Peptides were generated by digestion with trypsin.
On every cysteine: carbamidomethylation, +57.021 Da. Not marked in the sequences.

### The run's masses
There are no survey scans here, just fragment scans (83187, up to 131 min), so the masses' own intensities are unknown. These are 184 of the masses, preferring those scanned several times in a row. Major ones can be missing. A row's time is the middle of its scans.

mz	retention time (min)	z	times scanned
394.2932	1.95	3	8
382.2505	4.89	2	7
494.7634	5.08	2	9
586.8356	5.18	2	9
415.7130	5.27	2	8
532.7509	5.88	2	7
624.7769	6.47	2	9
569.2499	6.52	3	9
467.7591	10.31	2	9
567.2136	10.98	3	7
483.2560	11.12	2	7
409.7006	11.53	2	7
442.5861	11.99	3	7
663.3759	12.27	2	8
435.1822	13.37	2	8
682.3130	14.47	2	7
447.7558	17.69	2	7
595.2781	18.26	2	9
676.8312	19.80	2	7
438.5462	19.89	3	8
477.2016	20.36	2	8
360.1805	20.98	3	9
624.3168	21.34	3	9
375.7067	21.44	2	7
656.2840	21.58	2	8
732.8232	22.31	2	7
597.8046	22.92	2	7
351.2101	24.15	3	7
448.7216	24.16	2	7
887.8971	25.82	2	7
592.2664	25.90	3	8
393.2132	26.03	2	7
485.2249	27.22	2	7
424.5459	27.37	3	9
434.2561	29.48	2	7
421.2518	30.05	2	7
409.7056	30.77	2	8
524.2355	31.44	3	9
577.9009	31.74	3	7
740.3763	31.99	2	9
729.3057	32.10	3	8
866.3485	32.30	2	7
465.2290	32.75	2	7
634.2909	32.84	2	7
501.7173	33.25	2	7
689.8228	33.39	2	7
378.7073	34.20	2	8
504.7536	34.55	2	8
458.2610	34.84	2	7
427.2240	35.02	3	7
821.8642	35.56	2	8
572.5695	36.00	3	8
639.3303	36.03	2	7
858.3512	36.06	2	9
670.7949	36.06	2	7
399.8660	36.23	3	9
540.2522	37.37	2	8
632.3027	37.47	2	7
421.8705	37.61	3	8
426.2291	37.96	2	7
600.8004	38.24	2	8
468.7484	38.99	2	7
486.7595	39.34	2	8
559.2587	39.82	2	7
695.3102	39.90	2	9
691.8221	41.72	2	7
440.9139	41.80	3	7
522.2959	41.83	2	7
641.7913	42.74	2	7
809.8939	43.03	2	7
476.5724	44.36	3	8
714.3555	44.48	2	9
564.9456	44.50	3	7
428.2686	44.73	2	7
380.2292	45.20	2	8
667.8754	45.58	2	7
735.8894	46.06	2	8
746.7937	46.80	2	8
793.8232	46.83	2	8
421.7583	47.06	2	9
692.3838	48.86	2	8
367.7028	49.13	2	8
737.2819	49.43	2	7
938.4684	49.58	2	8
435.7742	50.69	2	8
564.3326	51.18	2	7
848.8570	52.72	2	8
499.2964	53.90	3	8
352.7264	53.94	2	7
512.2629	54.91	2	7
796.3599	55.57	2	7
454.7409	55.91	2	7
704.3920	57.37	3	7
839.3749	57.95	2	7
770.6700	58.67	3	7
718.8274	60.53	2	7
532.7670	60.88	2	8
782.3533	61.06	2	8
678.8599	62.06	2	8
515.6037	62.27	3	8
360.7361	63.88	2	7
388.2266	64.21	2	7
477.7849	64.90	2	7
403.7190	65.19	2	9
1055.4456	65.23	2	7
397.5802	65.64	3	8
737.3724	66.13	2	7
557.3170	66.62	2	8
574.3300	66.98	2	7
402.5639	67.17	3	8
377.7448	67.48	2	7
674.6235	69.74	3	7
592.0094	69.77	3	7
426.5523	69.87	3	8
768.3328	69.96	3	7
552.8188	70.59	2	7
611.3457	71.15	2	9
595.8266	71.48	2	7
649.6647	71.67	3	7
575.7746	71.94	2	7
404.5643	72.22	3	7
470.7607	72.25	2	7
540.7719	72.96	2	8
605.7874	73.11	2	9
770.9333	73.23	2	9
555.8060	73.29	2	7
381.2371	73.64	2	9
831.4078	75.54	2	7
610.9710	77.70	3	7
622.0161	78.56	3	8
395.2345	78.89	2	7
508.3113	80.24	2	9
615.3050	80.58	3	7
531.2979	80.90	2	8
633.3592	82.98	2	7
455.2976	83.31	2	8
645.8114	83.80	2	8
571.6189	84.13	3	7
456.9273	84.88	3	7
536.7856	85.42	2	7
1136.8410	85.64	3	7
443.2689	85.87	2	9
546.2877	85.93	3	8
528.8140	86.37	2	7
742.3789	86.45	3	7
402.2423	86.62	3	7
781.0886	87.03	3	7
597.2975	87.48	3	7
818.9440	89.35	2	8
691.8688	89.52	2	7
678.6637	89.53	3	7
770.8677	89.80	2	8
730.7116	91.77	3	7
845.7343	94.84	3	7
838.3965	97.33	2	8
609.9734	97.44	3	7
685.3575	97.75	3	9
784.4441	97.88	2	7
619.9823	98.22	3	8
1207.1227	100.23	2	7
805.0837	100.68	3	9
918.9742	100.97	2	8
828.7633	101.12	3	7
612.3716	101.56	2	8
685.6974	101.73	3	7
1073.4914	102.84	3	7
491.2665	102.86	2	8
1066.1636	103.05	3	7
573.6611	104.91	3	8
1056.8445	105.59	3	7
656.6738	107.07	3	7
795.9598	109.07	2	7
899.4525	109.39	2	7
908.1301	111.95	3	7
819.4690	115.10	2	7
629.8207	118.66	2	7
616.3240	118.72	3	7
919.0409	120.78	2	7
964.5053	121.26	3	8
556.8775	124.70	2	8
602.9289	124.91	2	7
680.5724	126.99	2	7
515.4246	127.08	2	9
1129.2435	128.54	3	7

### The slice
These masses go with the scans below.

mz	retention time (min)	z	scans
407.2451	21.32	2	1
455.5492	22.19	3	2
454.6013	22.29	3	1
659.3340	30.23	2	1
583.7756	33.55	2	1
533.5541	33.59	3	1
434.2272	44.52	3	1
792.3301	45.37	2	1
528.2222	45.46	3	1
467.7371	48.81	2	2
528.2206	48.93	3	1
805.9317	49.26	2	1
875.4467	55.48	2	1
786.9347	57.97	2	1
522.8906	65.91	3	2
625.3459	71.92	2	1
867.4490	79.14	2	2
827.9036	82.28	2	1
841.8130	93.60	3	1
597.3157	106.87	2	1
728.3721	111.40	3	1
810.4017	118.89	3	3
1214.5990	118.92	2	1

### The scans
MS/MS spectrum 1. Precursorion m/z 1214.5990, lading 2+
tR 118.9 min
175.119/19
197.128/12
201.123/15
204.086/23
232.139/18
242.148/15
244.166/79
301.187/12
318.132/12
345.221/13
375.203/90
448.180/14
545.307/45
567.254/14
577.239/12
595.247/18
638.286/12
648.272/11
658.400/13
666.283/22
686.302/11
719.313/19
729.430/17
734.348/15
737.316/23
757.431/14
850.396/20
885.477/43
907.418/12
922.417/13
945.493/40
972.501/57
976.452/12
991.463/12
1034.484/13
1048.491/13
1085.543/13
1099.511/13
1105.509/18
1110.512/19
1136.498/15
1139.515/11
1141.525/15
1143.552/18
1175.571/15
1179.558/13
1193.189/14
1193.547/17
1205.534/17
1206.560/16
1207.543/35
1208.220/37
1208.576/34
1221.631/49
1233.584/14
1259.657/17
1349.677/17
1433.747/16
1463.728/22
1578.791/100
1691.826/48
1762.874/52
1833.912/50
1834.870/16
Peptide: ADGGFFAAIDNQYITDALAVMPK (0.99)
Interpreted peaks: 244.166 -> y2+ | 375.203 -> y3+ | 448.180 -> b5+ | 545.307 -> y5+ | 567.254 -> a6+ | 577.239 -> b6-H2O+ | 595.247 -> b6+ | 638.286 -> a7+ | 648.272 -> b7-H2O+ | 658.400 -> y6+ | 666.283 -> b7+ | 719.313 -> b8-H2O+ | 729.430 -> y7+ | 737.316 -> b8+ | 850.396 -> b9+ | 945.493 -> y9+ | 1207.543 -> b12+ | 1221.631 -> y11+ | 1349.677 -> y12+ | 1463.728 -> y13+ | 1578.791 -> y14+ | 1691.826 -> y15+ | 1762.874 -> y16+ | 1833.912 -> y17+

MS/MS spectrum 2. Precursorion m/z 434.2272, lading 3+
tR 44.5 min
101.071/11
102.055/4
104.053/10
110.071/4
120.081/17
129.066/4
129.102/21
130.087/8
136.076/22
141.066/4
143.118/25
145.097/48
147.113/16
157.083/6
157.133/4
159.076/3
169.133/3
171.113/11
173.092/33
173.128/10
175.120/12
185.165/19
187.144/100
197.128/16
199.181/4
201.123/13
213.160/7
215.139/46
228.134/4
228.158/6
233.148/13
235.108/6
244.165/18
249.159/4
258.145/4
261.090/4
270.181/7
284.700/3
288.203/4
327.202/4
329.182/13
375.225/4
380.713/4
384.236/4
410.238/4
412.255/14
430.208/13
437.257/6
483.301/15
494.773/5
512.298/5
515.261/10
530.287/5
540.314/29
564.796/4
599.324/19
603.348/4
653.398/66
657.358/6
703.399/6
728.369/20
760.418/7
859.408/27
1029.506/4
Peptide: TAVGIMESSHIR (0.99)
Interpreted peaks: 102.055 -> imm E | 104.053 -> imm M | 110.071 -> imm H | 145.097 -> a2+ | 173.092 -> b2+ | 175.120 -> y1+ | 228.134 -> internal AVG | 244.165 -> a3+ | 270.181 -> internal VGI | 288.203 -> y2+ | 329.182 -> b4+ | 430.208 -> y7++ | 512.298 -> y4+ | 515.261 -> y9++ | 564.796 -> y10++ | 599.324 -> y5+ | 728.369 -> y6+ | 859.408 -> y7+ | 1029.506 -> y9+

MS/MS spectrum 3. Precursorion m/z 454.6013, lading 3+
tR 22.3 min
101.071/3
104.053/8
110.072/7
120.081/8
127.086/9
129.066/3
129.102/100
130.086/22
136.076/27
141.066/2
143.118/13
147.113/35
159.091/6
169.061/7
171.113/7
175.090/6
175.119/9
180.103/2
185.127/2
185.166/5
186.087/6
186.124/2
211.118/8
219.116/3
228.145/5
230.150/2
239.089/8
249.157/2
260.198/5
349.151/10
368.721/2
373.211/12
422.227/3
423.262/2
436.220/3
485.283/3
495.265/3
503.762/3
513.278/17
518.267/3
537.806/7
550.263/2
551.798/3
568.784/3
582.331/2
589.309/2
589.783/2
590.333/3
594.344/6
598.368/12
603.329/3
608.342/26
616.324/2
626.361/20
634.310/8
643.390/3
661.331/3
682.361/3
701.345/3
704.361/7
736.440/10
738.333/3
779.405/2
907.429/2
Peptide: ARPSTLKGQYLK (0.99)
Interpreted peaks: 101.071 -> imm Q | 129.102 -> y1-H2O+ | 130.086 -> y1-NH3+ | 136.076 -> imm Y | 147.113 -> y1+ | 211.118 -> b2-NH3+ | 228.145 -> b2+ | 260.198 -> y2+ | 349.151 -> internal GQY | 368.721 -> y6++ | 423.262 -> y3+ | 485.283 -> a5+ | 495.265 -> b5-H2O+ | 513.278 -> b5+ | 551.798 -> b10++ | 598.368 -> a6+ | 608.342 -> y5+ | 626.361 -> b6+ | 736.440 -> y6+

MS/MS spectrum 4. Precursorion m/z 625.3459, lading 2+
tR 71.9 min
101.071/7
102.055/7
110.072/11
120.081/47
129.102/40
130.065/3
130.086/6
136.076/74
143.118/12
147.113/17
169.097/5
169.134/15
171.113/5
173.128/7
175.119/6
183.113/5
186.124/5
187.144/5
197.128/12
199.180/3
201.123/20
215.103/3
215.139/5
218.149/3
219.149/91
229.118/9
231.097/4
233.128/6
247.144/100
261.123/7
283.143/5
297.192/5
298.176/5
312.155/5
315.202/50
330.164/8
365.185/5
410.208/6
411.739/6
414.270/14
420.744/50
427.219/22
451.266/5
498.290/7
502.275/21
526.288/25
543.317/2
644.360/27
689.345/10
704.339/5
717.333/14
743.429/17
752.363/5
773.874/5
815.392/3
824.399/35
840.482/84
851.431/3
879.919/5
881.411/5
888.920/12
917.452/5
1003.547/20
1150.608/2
Peptide: VFYPVTEVPAK (0.99)
Interpreted peaks: 102.055 -> imm E | 120.081 -> imm F | 129.102 -> y1-H2O+ | 130.086 -> y1-NH3+ | 136.076 -> imm Y | 147.113 -> y1+ | 169.097 -> internal PA | 169.134 -> internal PV-CO | 197.128 -> internal PV | 201.123 -> y2-NH3+ | 218.149 -> y2+ | 219.149 -> a2+ | 229.118 -> internal EV | 231.097 -> internal TE | 233.128 -> internal YP-CO | 247.144 -> b2+ | 261.123 -> internal YP | 297.192 -> y3-H2O+ | 298.176 -> y3-NH3+ | 312.155 -> internal VTE-H2O | 315.202 -> y3+ | 330.164 -> internal VTE | 410.208 -> b3+ | 411.739 -> y8-H2O++ | 414.270 -> y4+ | 420.744 -> y8++ | 427.219 -> internal PVTE | 502.275 -> y9++ | 526.288 -> y5-NH3+ | 543.317 -> y5+ | 644.360 -> y6+ | 743.429 -> y7+ | 840.482 -> y8+ | 1003.547 -> y9+ | 1150.608 -> y10+

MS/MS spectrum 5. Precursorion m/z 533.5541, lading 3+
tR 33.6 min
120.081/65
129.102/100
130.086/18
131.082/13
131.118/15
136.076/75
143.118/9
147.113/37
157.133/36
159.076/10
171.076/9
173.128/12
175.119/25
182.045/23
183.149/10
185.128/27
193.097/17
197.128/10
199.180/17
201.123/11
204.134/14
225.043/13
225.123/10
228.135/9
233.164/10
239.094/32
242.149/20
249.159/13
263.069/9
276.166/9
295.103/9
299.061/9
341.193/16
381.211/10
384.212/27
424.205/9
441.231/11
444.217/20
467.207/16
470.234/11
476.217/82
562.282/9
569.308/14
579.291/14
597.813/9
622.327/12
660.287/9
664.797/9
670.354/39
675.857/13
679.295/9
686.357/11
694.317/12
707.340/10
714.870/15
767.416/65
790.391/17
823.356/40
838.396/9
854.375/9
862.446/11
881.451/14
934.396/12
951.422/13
Peptide: DM(+15.99)QDM(+15.99)EFTVEHGK (0.99)
Interpreted peaks: 120.081 -> imm F | 129.102 -> y1-H2O+ | 130.086 -> y1-NH3+ | 147.113 -> y1+ | 204.134 -> y2+ | 263.069 -> b2+ | 341.193 -> y3+ | 470.234 -> y4+ | 569.308 -> y5+ | 660.287 -> y11-NH3++ | 670.354 -> y6+

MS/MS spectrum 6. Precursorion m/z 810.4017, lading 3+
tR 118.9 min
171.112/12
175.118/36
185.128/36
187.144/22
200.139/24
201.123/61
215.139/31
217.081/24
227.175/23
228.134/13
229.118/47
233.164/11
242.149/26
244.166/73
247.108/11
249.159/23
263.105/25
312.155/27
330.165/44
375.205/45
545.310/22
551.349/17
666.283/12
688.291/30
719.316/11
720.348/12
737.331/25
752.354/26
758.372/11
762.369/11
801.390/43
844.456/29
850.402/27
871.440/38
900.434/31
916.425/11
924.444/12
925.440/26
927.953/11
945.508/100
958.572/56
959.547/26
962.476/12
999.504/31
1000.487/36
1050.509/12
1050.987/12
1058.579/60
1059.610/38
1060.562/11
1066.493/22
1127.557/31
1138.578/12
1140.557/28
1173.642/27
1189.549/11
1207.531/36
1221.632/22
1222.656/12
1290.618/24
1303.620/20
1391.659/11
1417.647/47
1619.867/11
Peptide: ADGGFFAAIDNQYITDALAVMPK picked at isotope +1 (0.90)
Interpreted peaks: 244.166 -> y2+ | 312.155 -> internal ITD-H2O | 330.165 -> internal ITD | 375.205 -> y3+ | 545.310 -> y5+ | 666.283 -> b7+ | 719.316 -> b8-H2O+ | 737.331 -> b8+ | 844.456 -> y8+ | 850.402 -> b9+ | 945.508 -> y9+ | 1058.579 -> y10+ | 1189.549 -> b12-H2O+ | 1207.531 -> b12+ | 1221.632 -> y11+

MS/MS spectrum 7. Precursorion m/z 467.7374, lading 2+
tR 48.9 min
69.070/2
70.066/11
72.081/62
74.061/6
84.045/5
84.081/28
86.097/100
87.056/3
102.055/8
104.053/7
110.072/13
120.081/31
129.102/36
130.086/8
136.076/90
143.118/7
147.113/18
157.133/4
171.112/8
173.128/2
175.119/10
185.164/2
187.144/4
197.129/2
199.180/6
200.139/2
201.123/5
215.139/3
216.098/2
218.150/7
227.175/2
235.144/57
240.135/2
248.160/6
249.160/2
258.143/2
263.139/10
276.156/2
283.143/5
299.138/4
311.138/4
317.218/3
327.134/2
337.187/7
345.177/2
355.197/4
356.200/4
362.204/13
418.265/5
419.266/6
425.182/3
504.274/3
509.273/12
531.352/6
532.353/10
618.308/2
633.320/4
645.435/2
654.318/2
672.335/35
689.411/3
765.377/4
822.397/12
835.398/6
Peptide: VYYFNTK (0.99)
Interpreted peaks: 72.081 -> imm V | 74.061 -> imm T | 84.081 -> imm K-NH3 | 87.056 -> imm N | 120.081 -> imm F | 129.102 -> y1-H2O+ | 130.086 -> y1-NH3+ | 136.076 -> imm Y | 147.113 -> y1+ | 216.098 -> internal NT | 235.144 -> a2+ | 248.160 -> y2+ | 263.139 -> b2+ | 283.143 -> internal YF-CO | 299.138 -> internal YY-CO | 311.138 -> internal YF | 327.134 -> internal YY | 345.177 -> y3-NH3+ | 362.204 -> y3+ | 425.182 -> internal YFN | 509.273 -> y4+ | 654.318 -> y5-H2O+ | 672.335 -> y5+ | 835.398 -> y6+

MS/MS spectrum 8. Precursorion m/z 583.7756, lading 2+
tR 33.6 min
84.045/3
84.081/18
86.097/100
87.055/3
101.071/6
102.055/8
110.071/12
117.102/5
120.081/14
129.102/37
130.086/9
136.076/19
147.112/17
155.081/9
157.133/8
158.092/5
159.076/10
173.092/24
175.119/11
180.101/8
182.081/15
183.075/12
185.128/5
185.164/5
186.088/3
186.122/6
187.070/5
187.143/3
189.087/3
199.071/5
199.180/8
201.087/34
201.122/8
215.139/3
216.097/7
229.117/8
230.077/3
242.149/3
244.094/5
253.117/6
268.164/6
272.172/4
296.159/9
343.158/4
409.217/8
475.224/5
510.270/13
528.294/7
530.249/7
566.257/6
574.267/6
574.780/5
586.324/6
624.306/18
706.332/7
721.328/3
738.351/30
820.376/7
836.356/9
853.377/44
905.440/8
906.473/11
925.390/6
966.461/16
Peptide: EALDNNTRAY (0.99)
Interpreted peaks: 84.045 -> imm E-H2O | 86.097 -> imm L/I | 87.055 -> imm N | 102.055 -> a1+ | 136.076 -> imm Y | 157.133 -> internal AL-CO | 173.092 -> a2+ | 182.081 -> y1+ | 183.075 -> b2-H2O+ | 185.128 -> internal AL | 201.087 -> b2+ | 201.122 -> internal LD-CO | 216.097 -> internal NT | 229.117 -> internal LD | 230.077 -> internal DN | 253.117 -> y2+ | 296.159 -> b3-H2O+ | 343.158 -> internal LDN | 409.217 -> y3+ | 475.224 -> y8-NH3++ | 510.270 -> y4+ | 624.306 -> y5+ | 721.328 -> y6-NH3+ | 738.351 -> y6+ | 836.356 -> y7-NH3+ | 853.377 -> y7+ | 966.461 -> y8+

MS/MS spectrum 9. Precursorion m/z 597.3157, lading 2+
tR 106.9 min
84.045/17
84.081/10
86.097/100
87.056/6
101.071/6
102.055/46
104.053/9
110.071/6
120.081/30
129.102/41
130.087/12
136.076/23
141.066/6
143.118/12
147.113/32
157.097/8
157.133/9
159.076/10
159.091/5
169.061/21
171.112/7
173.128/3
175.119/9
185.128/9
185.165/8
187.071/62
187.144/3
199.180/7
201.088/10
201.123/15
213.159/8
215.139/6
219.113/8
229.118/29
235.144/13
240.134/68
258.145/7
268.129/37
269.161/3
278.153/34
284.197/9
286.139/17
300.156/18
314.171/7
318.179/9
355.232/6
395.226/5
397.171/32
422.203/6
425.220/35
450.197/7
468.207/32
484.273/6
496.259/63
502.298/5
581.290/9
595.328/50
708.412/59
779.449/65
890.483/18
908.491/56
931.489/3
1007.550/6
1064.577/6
Peptide: EGVEALVAFMK (0.99)
Interpreted peaks: 84.045 -> imm E-H2O | 84.081 -> imm K-NH3 | 86.097 -> imm L/I | 102.055 -> a1+ | 104.053 -> imm M | 120.081 -> imm F | 129.102 -> y1-H2O+ | 130.087 -> y1-NH3+ | 143.118 -> internal VA-CO | 147.113 -> y1+ | 157.097 -> internal GV | 157.133 -> internal AL-CO | 159.076 -> a2+ | 169.061 -> b2-H2O+ | 171.112 -> internal VA | 185.128 -> internal AL | 185.165 -> internal LV-CO | 187.071 -> b2+ | 201.088 -> internal EA | 201.123 -> internal VE-CO | 213.159 -> internal LV | 219.113 -> internal AF | 229.118 -> internal VE | 258.145 -> a3+ | 268.129 -> b3-H2O+ | 278.153 -> y2+ | 284.197 -> internal ALV | 286.139 -> b3+ | 300.156 -> internal VEA | 314.171 -> internal EAL | 318.179 -> internal VAF | 355.232 -> internal ALVA | 397.171 -> b4-H2O+ | 425.220 -> y3+ | 468.207 -> b5-H2O+ | 496.259 -> y4+ | 581.290 -> b6-H2O+ | 595.328 -> y5+ | 708.412 -> y6+ | 779.449 -> y7+ | 890.483 -> y8-H2O+ | 908.491 -> y8+ | 1007.550 -> y9+ | 1064.577 -> y10+

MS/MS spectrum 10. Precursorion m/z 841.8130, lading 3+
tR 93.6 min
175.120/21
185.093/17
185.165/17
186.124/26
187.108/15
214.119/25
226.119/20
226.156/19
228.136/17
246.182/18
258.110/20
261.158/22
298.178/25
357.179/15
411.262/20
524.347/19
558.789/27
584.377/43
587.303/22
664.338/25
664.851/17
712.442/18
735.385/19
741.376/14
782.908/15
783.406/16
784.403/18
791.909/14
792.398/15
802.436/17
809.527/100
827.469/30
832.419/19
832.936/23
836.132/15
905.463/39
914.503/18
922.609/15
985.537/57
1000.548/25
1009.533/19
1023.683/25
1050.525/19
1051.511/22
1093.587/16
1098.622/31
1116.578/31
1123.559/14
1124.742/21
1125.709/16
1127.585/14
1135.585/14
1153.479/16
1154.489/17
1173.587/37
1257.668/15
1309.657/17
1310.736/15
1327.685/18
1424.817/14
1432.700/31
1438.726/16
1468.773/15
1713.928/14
Peptide: LREITVDSALNDATTLPKPILNK picked at isotope +1 (0.90)
Interpreted peaks: 261.158 -> y2+ | 298.178 -> b5-H2O++ | 584.377 -> y5+ | 664.338 -> b12++ | 712.442 -> b6+ | 741.376 -> b14-H2O++ | 791.909 -> b15-H2O++ | 792.398 -> b15-NH3++ | 809.527 -> y7+ | 827.469 -> b7+ | 914.503 -> b8+ | 922.609 -> y8+ | 985.537 -> b9+ | 1009.533 -> b19-H2O++ | 1098.622 -> b10+ | 1309.657 -> b12-H2O+ | 1327.685 -> b12+ | 1424.817 -> y13+ | 1713.928 -> b16+

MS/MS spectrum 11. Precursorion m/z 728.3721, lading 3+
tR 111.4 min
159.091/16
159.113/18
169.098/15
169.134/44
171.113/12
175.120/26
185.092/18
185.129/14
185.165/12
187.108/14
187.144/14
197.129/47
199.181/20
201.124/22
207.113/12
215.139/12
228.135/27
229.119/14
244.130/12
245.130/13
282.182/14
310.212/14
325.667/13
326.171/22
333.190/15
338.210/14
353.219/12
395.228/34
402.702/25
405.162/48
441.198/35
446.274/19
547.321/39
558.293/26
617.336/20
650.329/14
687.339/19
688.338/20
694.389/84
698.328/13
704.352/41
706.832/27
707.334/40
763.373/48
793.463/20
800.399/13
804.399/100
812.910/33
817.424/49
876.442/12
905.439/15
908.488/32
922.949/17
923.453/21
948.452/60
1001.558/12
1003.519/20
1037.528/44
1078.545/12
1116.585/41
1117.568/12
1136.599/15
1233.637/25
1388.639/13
Peptide: no confident match

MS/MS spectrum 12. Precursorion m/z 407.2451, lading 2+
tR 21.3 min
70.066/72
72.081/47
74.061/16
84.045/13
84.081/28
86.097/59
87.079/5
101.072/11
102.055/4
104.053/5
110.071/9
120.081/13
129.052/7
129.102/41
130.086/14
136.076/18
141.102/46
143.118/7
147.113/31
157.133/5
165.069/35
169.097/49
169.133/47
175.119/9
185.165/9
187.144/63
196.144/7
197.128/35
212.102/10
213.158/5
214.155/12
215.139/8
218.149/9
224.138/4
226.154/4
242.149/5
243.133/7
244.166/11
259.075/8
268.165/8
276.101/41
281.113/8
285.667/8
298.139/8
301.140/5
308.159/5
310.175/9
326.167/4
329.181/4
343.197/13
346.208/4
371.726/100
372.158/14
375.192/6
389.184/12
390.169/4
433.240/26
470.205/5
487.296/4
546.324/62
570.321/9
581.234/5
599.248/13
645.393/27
Peptide: APVLSQAK (0.99)
Interpreted peaks: 70.066 -> imm P | 72.081 -> imm V | 84.045 -> imm Q-NH3 | 84.081 -> imm K-NH3 | 86.097 -> imm L/I | 101.072 -> imm Q | 129.102 -> y1-H2O+ | 130.086 -> y1-NH3+ | 141.102 -> a2+ | 147.113 -> y1+ | 169.097 -> b2+ | 169.133 -> internal PV-CO | 185.165 -> internal VL-CO | 197.128 -> internal PV | 213.158 -> internal VL | 218.149 -> y2+ | 268.165 -> b3+ | 329.181 -> y3-NH3+ | 346.208 -> y3+ | 371.726 -> y7++ | 433.240 -> y4+ | 546.324 -> y5+ | 645.393 -> y6+

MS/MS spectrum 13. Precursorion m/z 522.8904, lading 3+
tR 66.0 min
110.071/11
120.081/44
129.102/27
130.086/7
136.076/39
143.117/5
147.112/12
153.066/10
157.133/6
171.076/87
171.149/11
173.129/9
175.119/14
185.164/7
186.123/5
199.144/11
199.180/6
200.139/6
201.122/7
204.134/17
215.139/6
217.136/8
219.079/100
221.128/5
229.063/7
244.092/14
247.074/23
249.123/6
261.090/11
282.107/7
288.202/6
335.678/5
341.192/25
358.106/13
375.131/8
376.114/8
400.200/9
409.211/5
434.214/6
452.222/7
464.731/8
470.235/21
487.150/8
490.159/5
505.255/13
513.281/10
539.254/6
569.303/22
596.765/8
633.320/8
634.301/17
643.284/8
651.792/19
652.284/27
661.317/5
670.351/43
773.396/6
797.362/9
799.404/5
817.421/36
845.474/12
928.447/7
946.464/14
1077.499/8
Compared with scan 5, this peptide measures about 31.99 Da lighter. Recurring here: that scan's y1+, y2+, y3+, y4+, y5+ and y6+.
Peptide: DMQDMEFTVEHGK (0.99)
Interpreted peaks: 110.071 -> imm H | 120.081 -> imm F | 129.102 -> y1-H2O+ | 130.086 -> y1-NH3+ | 147.112 -> y1+ | 173.129 -> internal TV-CO | 186.123 -> y2-H2O+ | 201.122 -> internal TV | 204.134 -> y2+ | 219.079 -> a2+ | 221.128 -> internal FT-CO | 229.063 -> b2-H2O+ | 244.092 -> internal QD | 247.074 -> b2+ | 249.123 -> internal FT | 261.090 -> internal ME | 335.678 -> y6++ | 341.192 -> y3+ | 358.106 -> b3-NH3+ | 375.131 -> b3+ | 376.114 -> internal DME | 409.211 -> y7++ | 452.222 -> y4-H2O+ | 464.731 -> y8-H2O++ | 470.235 -> y4+ | 490.159 -> b4+ | 539.254 -> y9++ | 569.303 -> y5+ | 596.765 -> y10++ | 651.792 -> y11-H2O++ | 652.284 -> y11-NH3++ | 670.351 -> y6+ | 799.404 -> y7-H2O+ | 817.421 -> y7+ | 928.447 -> y8-H2O+ | 946.464 -> y8+ | 1077.499 -> y9+

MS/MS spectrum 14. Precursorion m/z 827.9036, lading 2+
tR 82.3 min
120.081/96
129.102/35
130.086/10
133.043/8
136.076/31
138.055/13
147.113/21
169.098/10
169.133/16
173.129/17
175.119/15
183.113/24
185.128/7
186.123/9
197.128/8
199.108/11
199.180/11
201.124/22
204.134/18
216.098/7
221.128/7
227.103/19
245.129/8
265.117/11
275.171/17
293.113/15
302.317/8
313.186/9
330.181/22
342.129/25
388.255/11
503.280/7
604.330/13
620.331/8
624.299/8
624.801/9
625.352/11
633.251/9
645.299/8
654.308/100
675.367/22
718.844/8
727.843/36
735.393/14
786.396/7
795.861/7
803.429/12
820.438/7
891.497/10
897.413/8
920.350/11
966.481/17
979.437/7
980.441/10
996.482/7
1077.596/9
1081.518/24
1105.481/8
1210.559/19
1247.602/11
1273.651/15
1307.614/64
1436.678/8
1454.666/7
Peptide: VTFPEDYQATDLAGK (0.99)
Interpreted peaks: 120.081 -> imm F | 129.102 -> y1-H2O+ | 130.086 -> y1-NH3+ | 136.076 -> imm Y | 147.113 -> y1+ | 173.129 -> a2+ | 183.113 -> b2-H2O+ | 185.128 -> internal LA | 186.123 -> y2-H2O+ | 199.108 -> internal PE-CO | 201.124 -> b2+ | 204.134 -> y2+ | 227.103 -> internal PE | 245.129 -> internal FP | 275.171 -> y3+ | 330.181 -> b3-H2O+ | 342.129 -> internal PED | 388.255 -> y4+ | 503.280 -> y5+ | 604.330 -> y6+ | 633.251 -> internal PEDYQ | 645.299 -> y12-H2O++ | 654.308 -> y12++ | 675.367 -> y7+ | 718.844 -> y13-H2O++ | 727.843 -> y13++ | 786.396 -> y8-NH3+ | 803.429 -> y8+ | 966.481 -> y9+ | 980.441 -> b8+ | 1081.518 -> y10+ | 1210.559 -> y11+ | 1307.614 -> y12+ | 1436.678 -> y13-H2O+

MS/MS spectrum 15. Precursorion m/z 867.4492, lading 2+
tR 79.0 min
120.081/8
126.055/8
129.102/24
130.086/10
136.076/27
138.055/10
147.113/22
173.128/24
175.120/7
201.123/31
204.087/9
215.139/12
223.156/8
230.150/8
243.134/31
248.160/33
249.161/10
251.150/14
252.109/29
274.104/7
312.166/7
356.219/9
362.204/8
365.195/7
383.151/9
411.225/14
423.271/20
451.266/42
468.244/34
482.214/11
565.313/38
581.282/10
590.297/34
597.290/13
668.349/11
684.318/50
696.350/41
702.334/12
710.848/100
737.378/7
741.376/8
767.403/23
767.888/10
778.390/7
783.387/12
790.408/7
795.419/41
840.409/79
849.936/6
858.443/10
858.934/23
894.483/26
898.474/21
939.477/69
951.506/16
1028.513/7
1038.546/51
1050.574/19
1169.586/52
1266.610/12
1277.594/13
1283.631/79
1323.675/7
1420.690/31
Peptide: SLIHNMVVGVSEGYTK (0.99)
Interpreted peaks: 129.102 -> y1-H2O+ | 130.086 -> y1-NH3+ | 136.076 -> imm Y | 147.113 -> y1+ | 173.128 -> a2+ | 201.123 -> b2+ | 223.156 -> internal IH-CO | 230.150 -> y2-H2O+ | 248.160 -> y2+ | 251.150 -> internal IH | 252.109 -> internal HN | 274.104 -> internal SEG | 365.195 -> internal IHN | 383.151 -> internal HNM | 411.225 -> y3+ | 423.271 -> a4+ | 451.266 -> b4+ | 468.244 -> y4+ | 565.313 -> b5+ | 597.290 -> y5+ | 684.318 -> y6+ | 696.350 -> b6+ | 702.334 -> y13-NH3++ | 710.848 -> y13++ | 778.390 -> b7-NH3+ | 783.387 -> y7+ | 795.419 -> b7+ | 840.409 -> y8+ | 858.443 -> p-H2O++ | 858.934 -> p-NH3++ | 894.483 -> b8+ | 939.477 -> y9+ | 951.506 -> b9+ | 1038.546 -> y10+ | 1050.574 -> b10+ | 1169.586 -> y11+ | 1266.610 -> y12-NH3+ | 1283.631 -> y12+ | 1323.675 -> b13+ | 1420.690 -> y13+

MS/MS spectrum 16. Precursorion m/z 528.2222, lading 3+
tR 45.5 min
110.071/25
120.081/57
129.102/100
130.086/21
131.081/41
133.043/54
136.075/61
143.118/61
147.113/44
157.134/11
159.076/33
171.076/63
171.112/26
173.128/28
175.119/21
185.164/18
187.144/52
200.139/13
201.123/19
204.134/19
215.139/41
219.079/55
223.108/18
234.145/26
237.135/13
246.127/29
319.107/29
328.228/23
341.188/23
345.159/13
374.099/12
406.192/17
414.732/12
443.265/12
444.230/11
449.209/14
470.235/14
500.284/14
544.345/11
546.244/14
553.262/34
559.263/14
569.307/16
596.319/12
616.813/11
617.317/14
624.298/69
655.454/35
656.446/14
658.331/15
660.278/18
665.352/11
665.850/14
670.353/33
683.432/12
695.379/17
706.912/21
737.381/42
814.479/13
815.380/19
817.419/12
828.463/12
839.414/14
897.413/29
Relative to scan 5, this peptide measures about 16.00 Da lighter. Shared peaks include that scan's y1+, y2+, y4+, y5+ and y6+.
Peptide: DMQDM(+15.99)EFTVEHGK (0.65) / DM(+15.99)QDMEFTVEHGK (0.35)
These differ only in where the modification sits.
Interpreted peaks, taking the likeliest candidate: 110.071 -> imm H | 120.081 -> imm F | 129.102 -> y1-H2O+ | 130.086 -> y1-NH3+ | 147.113 -> y1+ | 204.134 -> y2+ | 219.079 -> a2+ | 470.235 -> y4+ | 569.307 -> y5+ | 660.278 -> y11-NH3++ | 670.353 -> y6+ | 817.419 -> y7+

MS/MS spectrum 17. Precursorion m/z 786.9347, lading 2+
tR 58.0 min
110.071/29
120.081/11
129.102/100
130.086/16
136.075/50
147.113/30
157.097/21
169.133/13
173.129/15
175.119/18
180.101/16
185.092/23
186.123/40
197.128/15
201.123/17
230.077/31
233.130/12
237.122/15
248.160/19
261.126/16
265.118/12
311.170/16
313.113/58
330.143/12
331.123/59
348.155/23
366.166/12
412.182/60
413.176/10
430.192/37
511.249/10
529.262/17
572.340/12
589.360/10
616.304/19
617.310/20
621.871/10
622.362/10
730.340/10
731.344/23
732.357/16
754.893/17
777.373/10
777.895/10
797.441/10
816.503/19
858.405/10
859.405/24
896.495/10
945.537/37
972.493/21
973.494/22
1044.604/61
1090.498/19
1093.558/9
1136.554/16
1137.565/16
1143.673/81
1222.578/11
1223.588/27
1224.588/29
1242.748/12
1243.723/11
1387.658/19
Peptide: DNTVVVENINKVTK (0.99)
Interpreted peaks: 129.102 -> y1-H2O+ | 130.086 -> y1-NH3+ | 147.113 -> y1+ | 230.077 -> b2+ | 248.160 -> y2+ | 313.113 -> b3-H2O+ | 331.123 -> b3+ | 412.182 -> b4-H2O+ | 430.192 -> b4+ | 511.249 -> b5-H2O+ | 529.262 -> b5+ | 572.340 -> y10++ | 589.360 -> y5+ | 621.871 -> y11++ | 816.503 -> y7+ | 945.537 -> y8+ | 1044.604 -> y9+ | 1143.673 -> y10+ | 1242.748 -> y11+

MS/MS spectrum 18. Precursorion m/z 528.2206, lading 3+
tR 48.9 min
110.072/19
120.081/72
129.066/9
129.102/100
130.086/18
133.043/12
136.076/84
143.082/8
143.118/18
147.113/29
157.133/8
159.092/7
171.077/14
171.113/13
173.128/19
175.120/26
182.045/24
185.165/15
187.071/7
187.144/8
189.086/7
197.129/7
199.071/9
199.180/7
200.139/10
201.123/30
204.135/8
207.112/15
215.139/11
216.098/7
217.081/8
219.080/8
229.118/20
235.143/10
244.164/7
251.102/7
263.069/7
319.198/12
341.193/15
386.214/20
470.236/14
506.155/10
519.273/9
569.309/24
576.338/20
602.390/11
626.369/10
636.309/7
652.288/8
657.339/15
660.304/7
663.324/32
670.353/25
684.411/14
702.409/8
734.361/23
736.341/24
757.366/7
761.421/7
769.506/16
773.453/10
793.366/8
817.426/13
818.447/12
Against scan 5, the neutral mass is about 16.00 Da lighter. The peaks in common include scan 5's b2+, y1+, y2+, y3+, y4+, y5+ and y6+.
Peptide: DM(+15.99)QDMEFTVEHGK (0.98)
Interpreted peaks: 110.072 -> imm H | 120.081 -> imm F | 129.102 -> y1-H2O+ | 130.086 -> y1-NH3+ | 147.113 -> y1+ | 199.071 -> b2-CH4SO+ | 204.135 -> y2+ | 263.069 -> b2+ | 341.193 -> y3+ | 470.236 -> y4+ | 506.155 -> b4+ | 569.309 -> y5+ | 652.288 -> y11-NH3++ | 670.353 -> y6+ | 817.426 -> y7+

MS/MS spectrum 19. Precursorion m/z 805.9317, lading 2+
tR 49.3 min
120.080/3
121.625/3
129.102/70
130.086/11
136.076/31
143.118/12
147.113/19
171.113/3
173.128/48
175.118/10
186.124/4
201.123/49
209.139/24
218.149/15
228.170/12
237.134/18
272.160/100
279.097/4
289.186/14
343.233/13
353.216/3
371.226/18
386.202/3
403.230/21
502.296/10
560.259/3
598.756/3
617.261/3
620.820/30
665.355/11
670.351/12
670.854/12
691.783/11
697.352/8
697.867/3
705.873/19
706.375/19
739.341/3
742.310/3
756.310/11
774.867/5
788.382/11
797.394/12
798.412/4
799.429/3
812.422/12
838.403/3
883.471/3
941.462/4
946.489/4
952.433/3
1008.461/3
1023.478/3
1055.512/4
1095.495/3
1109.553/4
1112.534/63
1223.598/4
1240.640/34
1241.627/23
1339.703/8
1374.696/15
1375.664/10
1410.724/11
Peptide: TVAVKGNEFYVNAAK (0.99)
Interpreted peaks: 120.080 -> imm F | 129.102 -> y1-H2O+ | 130.086 -> y1-NH3+ | 136.076 -> imm Y | 143.118 -> internal VA-CO | 147.113 -> y1+ | 171.113 -> internal VA | 173.128 -> a2+ | 186.124 -> internal KG | 201.123 -> b2+ | 218.149 -> y2+ | 228.170 -> internal VK | 272.160 -> b3+ | 289.186 -> y3+ | 343.233 -> a4+ | 353.216 -> b4-H2O+ | 371.226 -> b4+ | 386.202 -> y4-NH3+ | 403.230 -> y4+ | 502.296 -> y5+ | 620.820 -> y11++ | 665.355 -> y6+ | 670.351 -> y12++ | 670.854 -> y12++ isotope | 697.352 -> b13++ | 705.873 -> y13++ | 706.375 -> y13++ isotope | 799.429 -> b8+ | 812.422 -> y7+ | 941.462 -> y8+ | 946.489 -> b9+ | 1055.512 -> y9+ | 1095.495 -> y10-NH3+ | 1109.553 -> b10+ | 1112.534 -> y10+ | 1223.598 -> y11-NH3+ | 1240.640 -> y11+ | 1339.703 -> y12+ | 1410.724 -> y13+

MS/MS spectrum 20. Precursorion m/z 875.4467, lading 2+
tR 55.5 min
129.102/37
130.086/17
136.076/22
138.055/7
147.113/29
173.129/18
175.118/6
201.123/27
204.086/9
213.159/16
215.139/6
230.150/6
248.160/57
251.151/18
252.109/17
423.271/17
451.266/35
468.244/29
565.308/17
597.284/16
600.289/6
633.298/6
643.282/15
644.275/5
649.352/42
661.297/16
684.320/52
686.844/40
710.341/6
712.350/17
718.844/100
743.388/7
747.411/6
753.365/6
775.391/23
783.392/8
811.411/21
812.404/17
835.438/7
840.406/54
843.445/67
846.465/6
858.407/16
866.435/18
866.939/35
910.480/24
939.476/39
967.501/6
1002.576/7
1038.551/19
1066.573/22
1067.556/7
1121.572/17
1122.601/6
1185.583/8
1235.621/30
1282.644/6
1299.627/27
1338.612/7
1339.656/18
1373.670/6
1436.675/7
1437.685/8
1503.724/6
Relative to scan 15, the neutral mass is about 15.99 Da heavier. Shared peaks include that scan's y2+, y4+, y5+, y6+, y7+, y8+, y9+ and y10+. Shifted by that mass: that scan's b6+ to 712.350, b7+ to 811.411, b8+ to 910.480, b9+ to 967.501, b10+ to 1066.573.
Peptide: SLIHNM(+15.99)VVGVSEGYTK (0.99)
Interpreted peaks: 129.102 -> y1-H2O+ | 130.086 -> y1-NH3+ | 136.076 -> imm Y | 147.113 -> y1+ | 173.129 -> a2+ | 201.123 -> b2+ | 230.150 -> y2-H2O+ | 248.160 -> y2+ | 251.151 -> internal IH | 252.109 -> internal HN | 423.271 -> a4+ | 451.266 -> b4+ | 468.244 -> y4+ | 565.308 -> b5+ | 597.284 -> y5+ | 684.320 -> y6+ | 686.844 -> y13-CH4SO++ | 712.350 -> b6+ | 718.844 -> y13++ | 743.388 -> y14-CH4SO++ | 747.411 -> b7-CH4SO+ | 775.391 -> y14++ | 783.392 -> y7+ | 811.411 -> b7+ | 840.406 -> y8+ | 843.445 -> p-CH4SO++ | 866.435 -> p-H2O++ | 866.939 -> p-NH3++ | 910.480 -> b8+ | 939.476 -> y9+ | 967.501 -> b9+ | 1002.576 -> b10-CH4SO+ | 1038.551 -> y10+ | 1066.573 -> b10+ | 1185.583 -> y11+ | 1235.621 -> y12-CH4SO+ | 1282.644 -> b12+ | 1299.627 -> y12+ | 1339.656 -> b13+ | 1436.675 -> y13+ | 1437.685 -> y13+ isotope

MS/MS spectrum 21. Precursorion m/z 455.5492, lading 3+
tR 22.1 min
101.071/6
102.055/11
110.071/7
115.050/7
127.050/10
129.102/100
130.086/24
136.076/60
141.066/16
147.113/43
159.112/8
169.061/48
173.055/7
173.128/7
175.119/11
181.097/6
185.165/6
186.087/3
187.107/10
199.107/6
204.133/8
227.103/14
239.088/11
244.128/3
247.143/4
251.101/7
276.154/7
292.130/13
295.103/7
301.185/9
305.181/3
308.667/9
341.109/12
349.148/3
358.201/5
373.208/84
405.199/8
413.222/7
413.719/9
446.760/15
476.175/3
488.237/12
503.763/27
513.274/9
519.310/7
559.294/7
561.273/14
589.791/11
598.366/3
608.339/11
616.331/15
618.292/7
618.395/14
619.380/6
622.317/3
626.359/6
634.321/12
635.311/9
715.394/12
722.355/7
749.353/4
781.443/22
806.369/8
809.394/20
Peptide: EGGDYQVKDPEK (0.99)
Interpreted peaks: 101.071 -> imm Q | 102.055 -> a1+ | 115.050 -> internal GG | 129.102 -> y1-H2O+ | 130.086 -> y1-NH3+ | 136.076 -> imm Y | 147.113 -> y1+ | 169.061 -> b2-H2O+ | 173.055 -> internal GD | 187.107 -> y3++ | 199.107 -> internal PE-CO | 227.103 -> internal PE | 244.128 -> internal KD | 276.154 -> y2+ | 292.130 -> internal YQ | 308.667 -> y5++ | 341.109 -> b4-H2O+ | 358.201 -> y6++ | 373.208 -> y3+ | 413.222 -> y7-H2O++ | 413.719 -> y7-NH3++ | 488.237 -> y4+ | 503.763 -> y8++ | 561.273 -> y9++ | 589.791 -> y10++ | 616.331 -> y5+ | 618.292 -> y11++ | 715.394 -> y6+

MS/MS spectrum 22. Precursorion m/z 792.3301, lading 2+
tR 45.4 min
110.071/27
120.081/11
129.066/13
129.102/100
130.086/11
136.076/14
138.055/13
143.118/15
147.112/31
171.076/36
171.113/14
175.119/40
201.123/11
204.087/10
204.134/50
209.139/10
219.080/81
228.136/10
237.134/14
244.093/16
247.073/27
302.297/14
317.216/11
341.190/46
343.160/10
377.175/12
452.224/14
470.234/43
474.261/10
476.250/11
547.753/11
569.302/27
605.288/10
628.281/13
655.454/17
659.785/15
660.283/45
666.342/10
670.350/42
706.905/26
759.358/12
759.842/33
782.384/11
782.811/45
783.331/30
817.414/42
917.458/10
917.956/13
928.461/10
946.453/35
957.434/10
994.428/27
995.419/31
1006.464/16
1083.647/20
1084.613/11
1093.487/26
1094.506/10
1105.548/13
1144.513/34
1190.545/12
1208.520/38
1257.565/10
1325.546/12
Peptide: DMQDM(+15.99)EFTVEHGK picked at isotope +1 (0.99)
Interpreted peaks: 110.071 -> imm H | 120.081 -> imm F | 129.102 -> y1-H2O+ | 130.086 -> y1-NH3+ | 147.112 -> y1+ | 201.123 -> internal TV | 204.134 -> y2+ | 219.080 -> a2+ | 244.093 -> internal QD | 247.073 -> b2+ | 341.190 -> y3+ | 452.224 -> y4-H2O+ | 470.234 -> y4+ | 569.302 -> y5+ | 659.785 -> y11-H2O++ | 660.283 -> y11-NH3++ | 670.350 -> y6+ | 782.811 -> p-H2O++ | 817.414 -> y7+ | 928.461 -> y8-H2O+ | 946.453 -> y8+ | 1093.487 -> y9+ | 1208.520 -> y10+

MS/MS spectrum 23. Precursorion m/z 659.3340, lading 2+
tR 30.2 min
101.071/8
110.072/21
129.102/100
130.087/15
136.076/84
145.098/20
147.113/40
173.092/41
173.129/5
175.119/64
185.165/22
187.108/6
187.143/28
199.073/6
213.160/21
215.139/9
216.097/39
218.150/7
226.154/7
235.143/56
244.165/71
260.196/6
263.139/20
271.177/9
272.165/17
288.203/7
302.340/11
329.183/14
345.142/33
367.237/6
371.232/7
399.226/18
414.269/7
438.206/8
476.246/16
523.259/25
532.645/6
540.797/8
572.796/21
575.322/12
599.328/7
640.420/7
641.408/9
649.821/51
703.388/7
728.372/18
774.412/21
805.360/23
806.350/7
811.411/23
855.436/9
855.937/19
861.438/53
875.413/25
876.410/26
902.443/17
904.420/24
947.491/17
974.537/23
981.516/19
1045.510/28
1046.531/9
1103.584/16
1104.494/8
Peptide: TAVGIM(+15.99)ESSHIR picked at isotope +1 (0.99)
Interpreted peaks: 110.072 -> imm H | 145.098 -> a2+ | 173.092 -> b2+ | 175.119 -> y1+ | 244.165 -> a3+ | 271.177 -> y2-NH3+ | 272.165 -> b3+ | 288.203 -> y2+ | 329.183 -> b4+ | 438.206 -> y7++ | 523.259 -> y9++ | 540.797 -> y10-CH4SO++ | 572.796 -> y10++ | 599.328 -> y5+ | 649.821 -> p-H2O++ | 728.372 -> y6+ | 811.411 -> y7-CH4SO+ | 875.413 -> y7+ | 876.410 -> y7+ isotope | 981.516 -> y9-CH4SO+ | 1045.510 -> y9+

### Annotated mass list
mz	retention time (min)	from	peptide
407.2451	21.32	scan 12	APVLSQAK
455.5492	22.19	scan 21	EGGDYQVKDPEK
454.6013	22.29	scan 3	ARPSTLKGQYLK
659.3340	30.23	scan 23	TAVGIM(+15.99)ESSHIR picked at isotope +1
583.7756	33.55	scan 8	EALDNNTRAY
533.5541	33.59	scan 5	DM(+15.99)QDM(+15.99)EFTVEHGK
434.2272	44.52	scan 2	TAVGIMESSHIR
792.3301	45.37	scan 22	DMQDM(+15.99)EFTVEHGK picked at isotope +1
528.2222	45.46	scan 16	DMQDM(+15.99)EFTVEHGK (site uncertain)
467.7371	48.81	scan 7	VYYFNTK
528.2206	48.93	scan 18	DM(+15.99)QDMEFTVEHGK
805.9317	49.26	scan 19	TVAVKGNEFYVNAAK
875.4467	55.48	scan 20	SLIHNM(+15.99)VVGVSEGYTK
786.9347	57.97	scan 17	DNTVVVENINKVTK
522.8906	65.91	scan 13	DMQDMEFTVEHGK
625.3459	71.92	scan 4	VFYPVTEVPAK
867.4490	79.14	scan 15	SLIHNMVVGVSEGYTK
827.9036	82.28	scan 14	VTFPEDYQATDLAGK
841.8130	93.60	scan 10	LREITVDSALNDATTLPKPILNK picked at isotope +1
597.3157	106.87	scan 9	EGVEALVAFMK
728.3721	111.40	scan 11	unknown
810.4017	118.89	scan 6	ADGGFFAAIDNQYITDALAVMPK picked at isotope +1
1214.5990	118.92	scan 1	ADGGFFAAIDNQYITDALAVMPK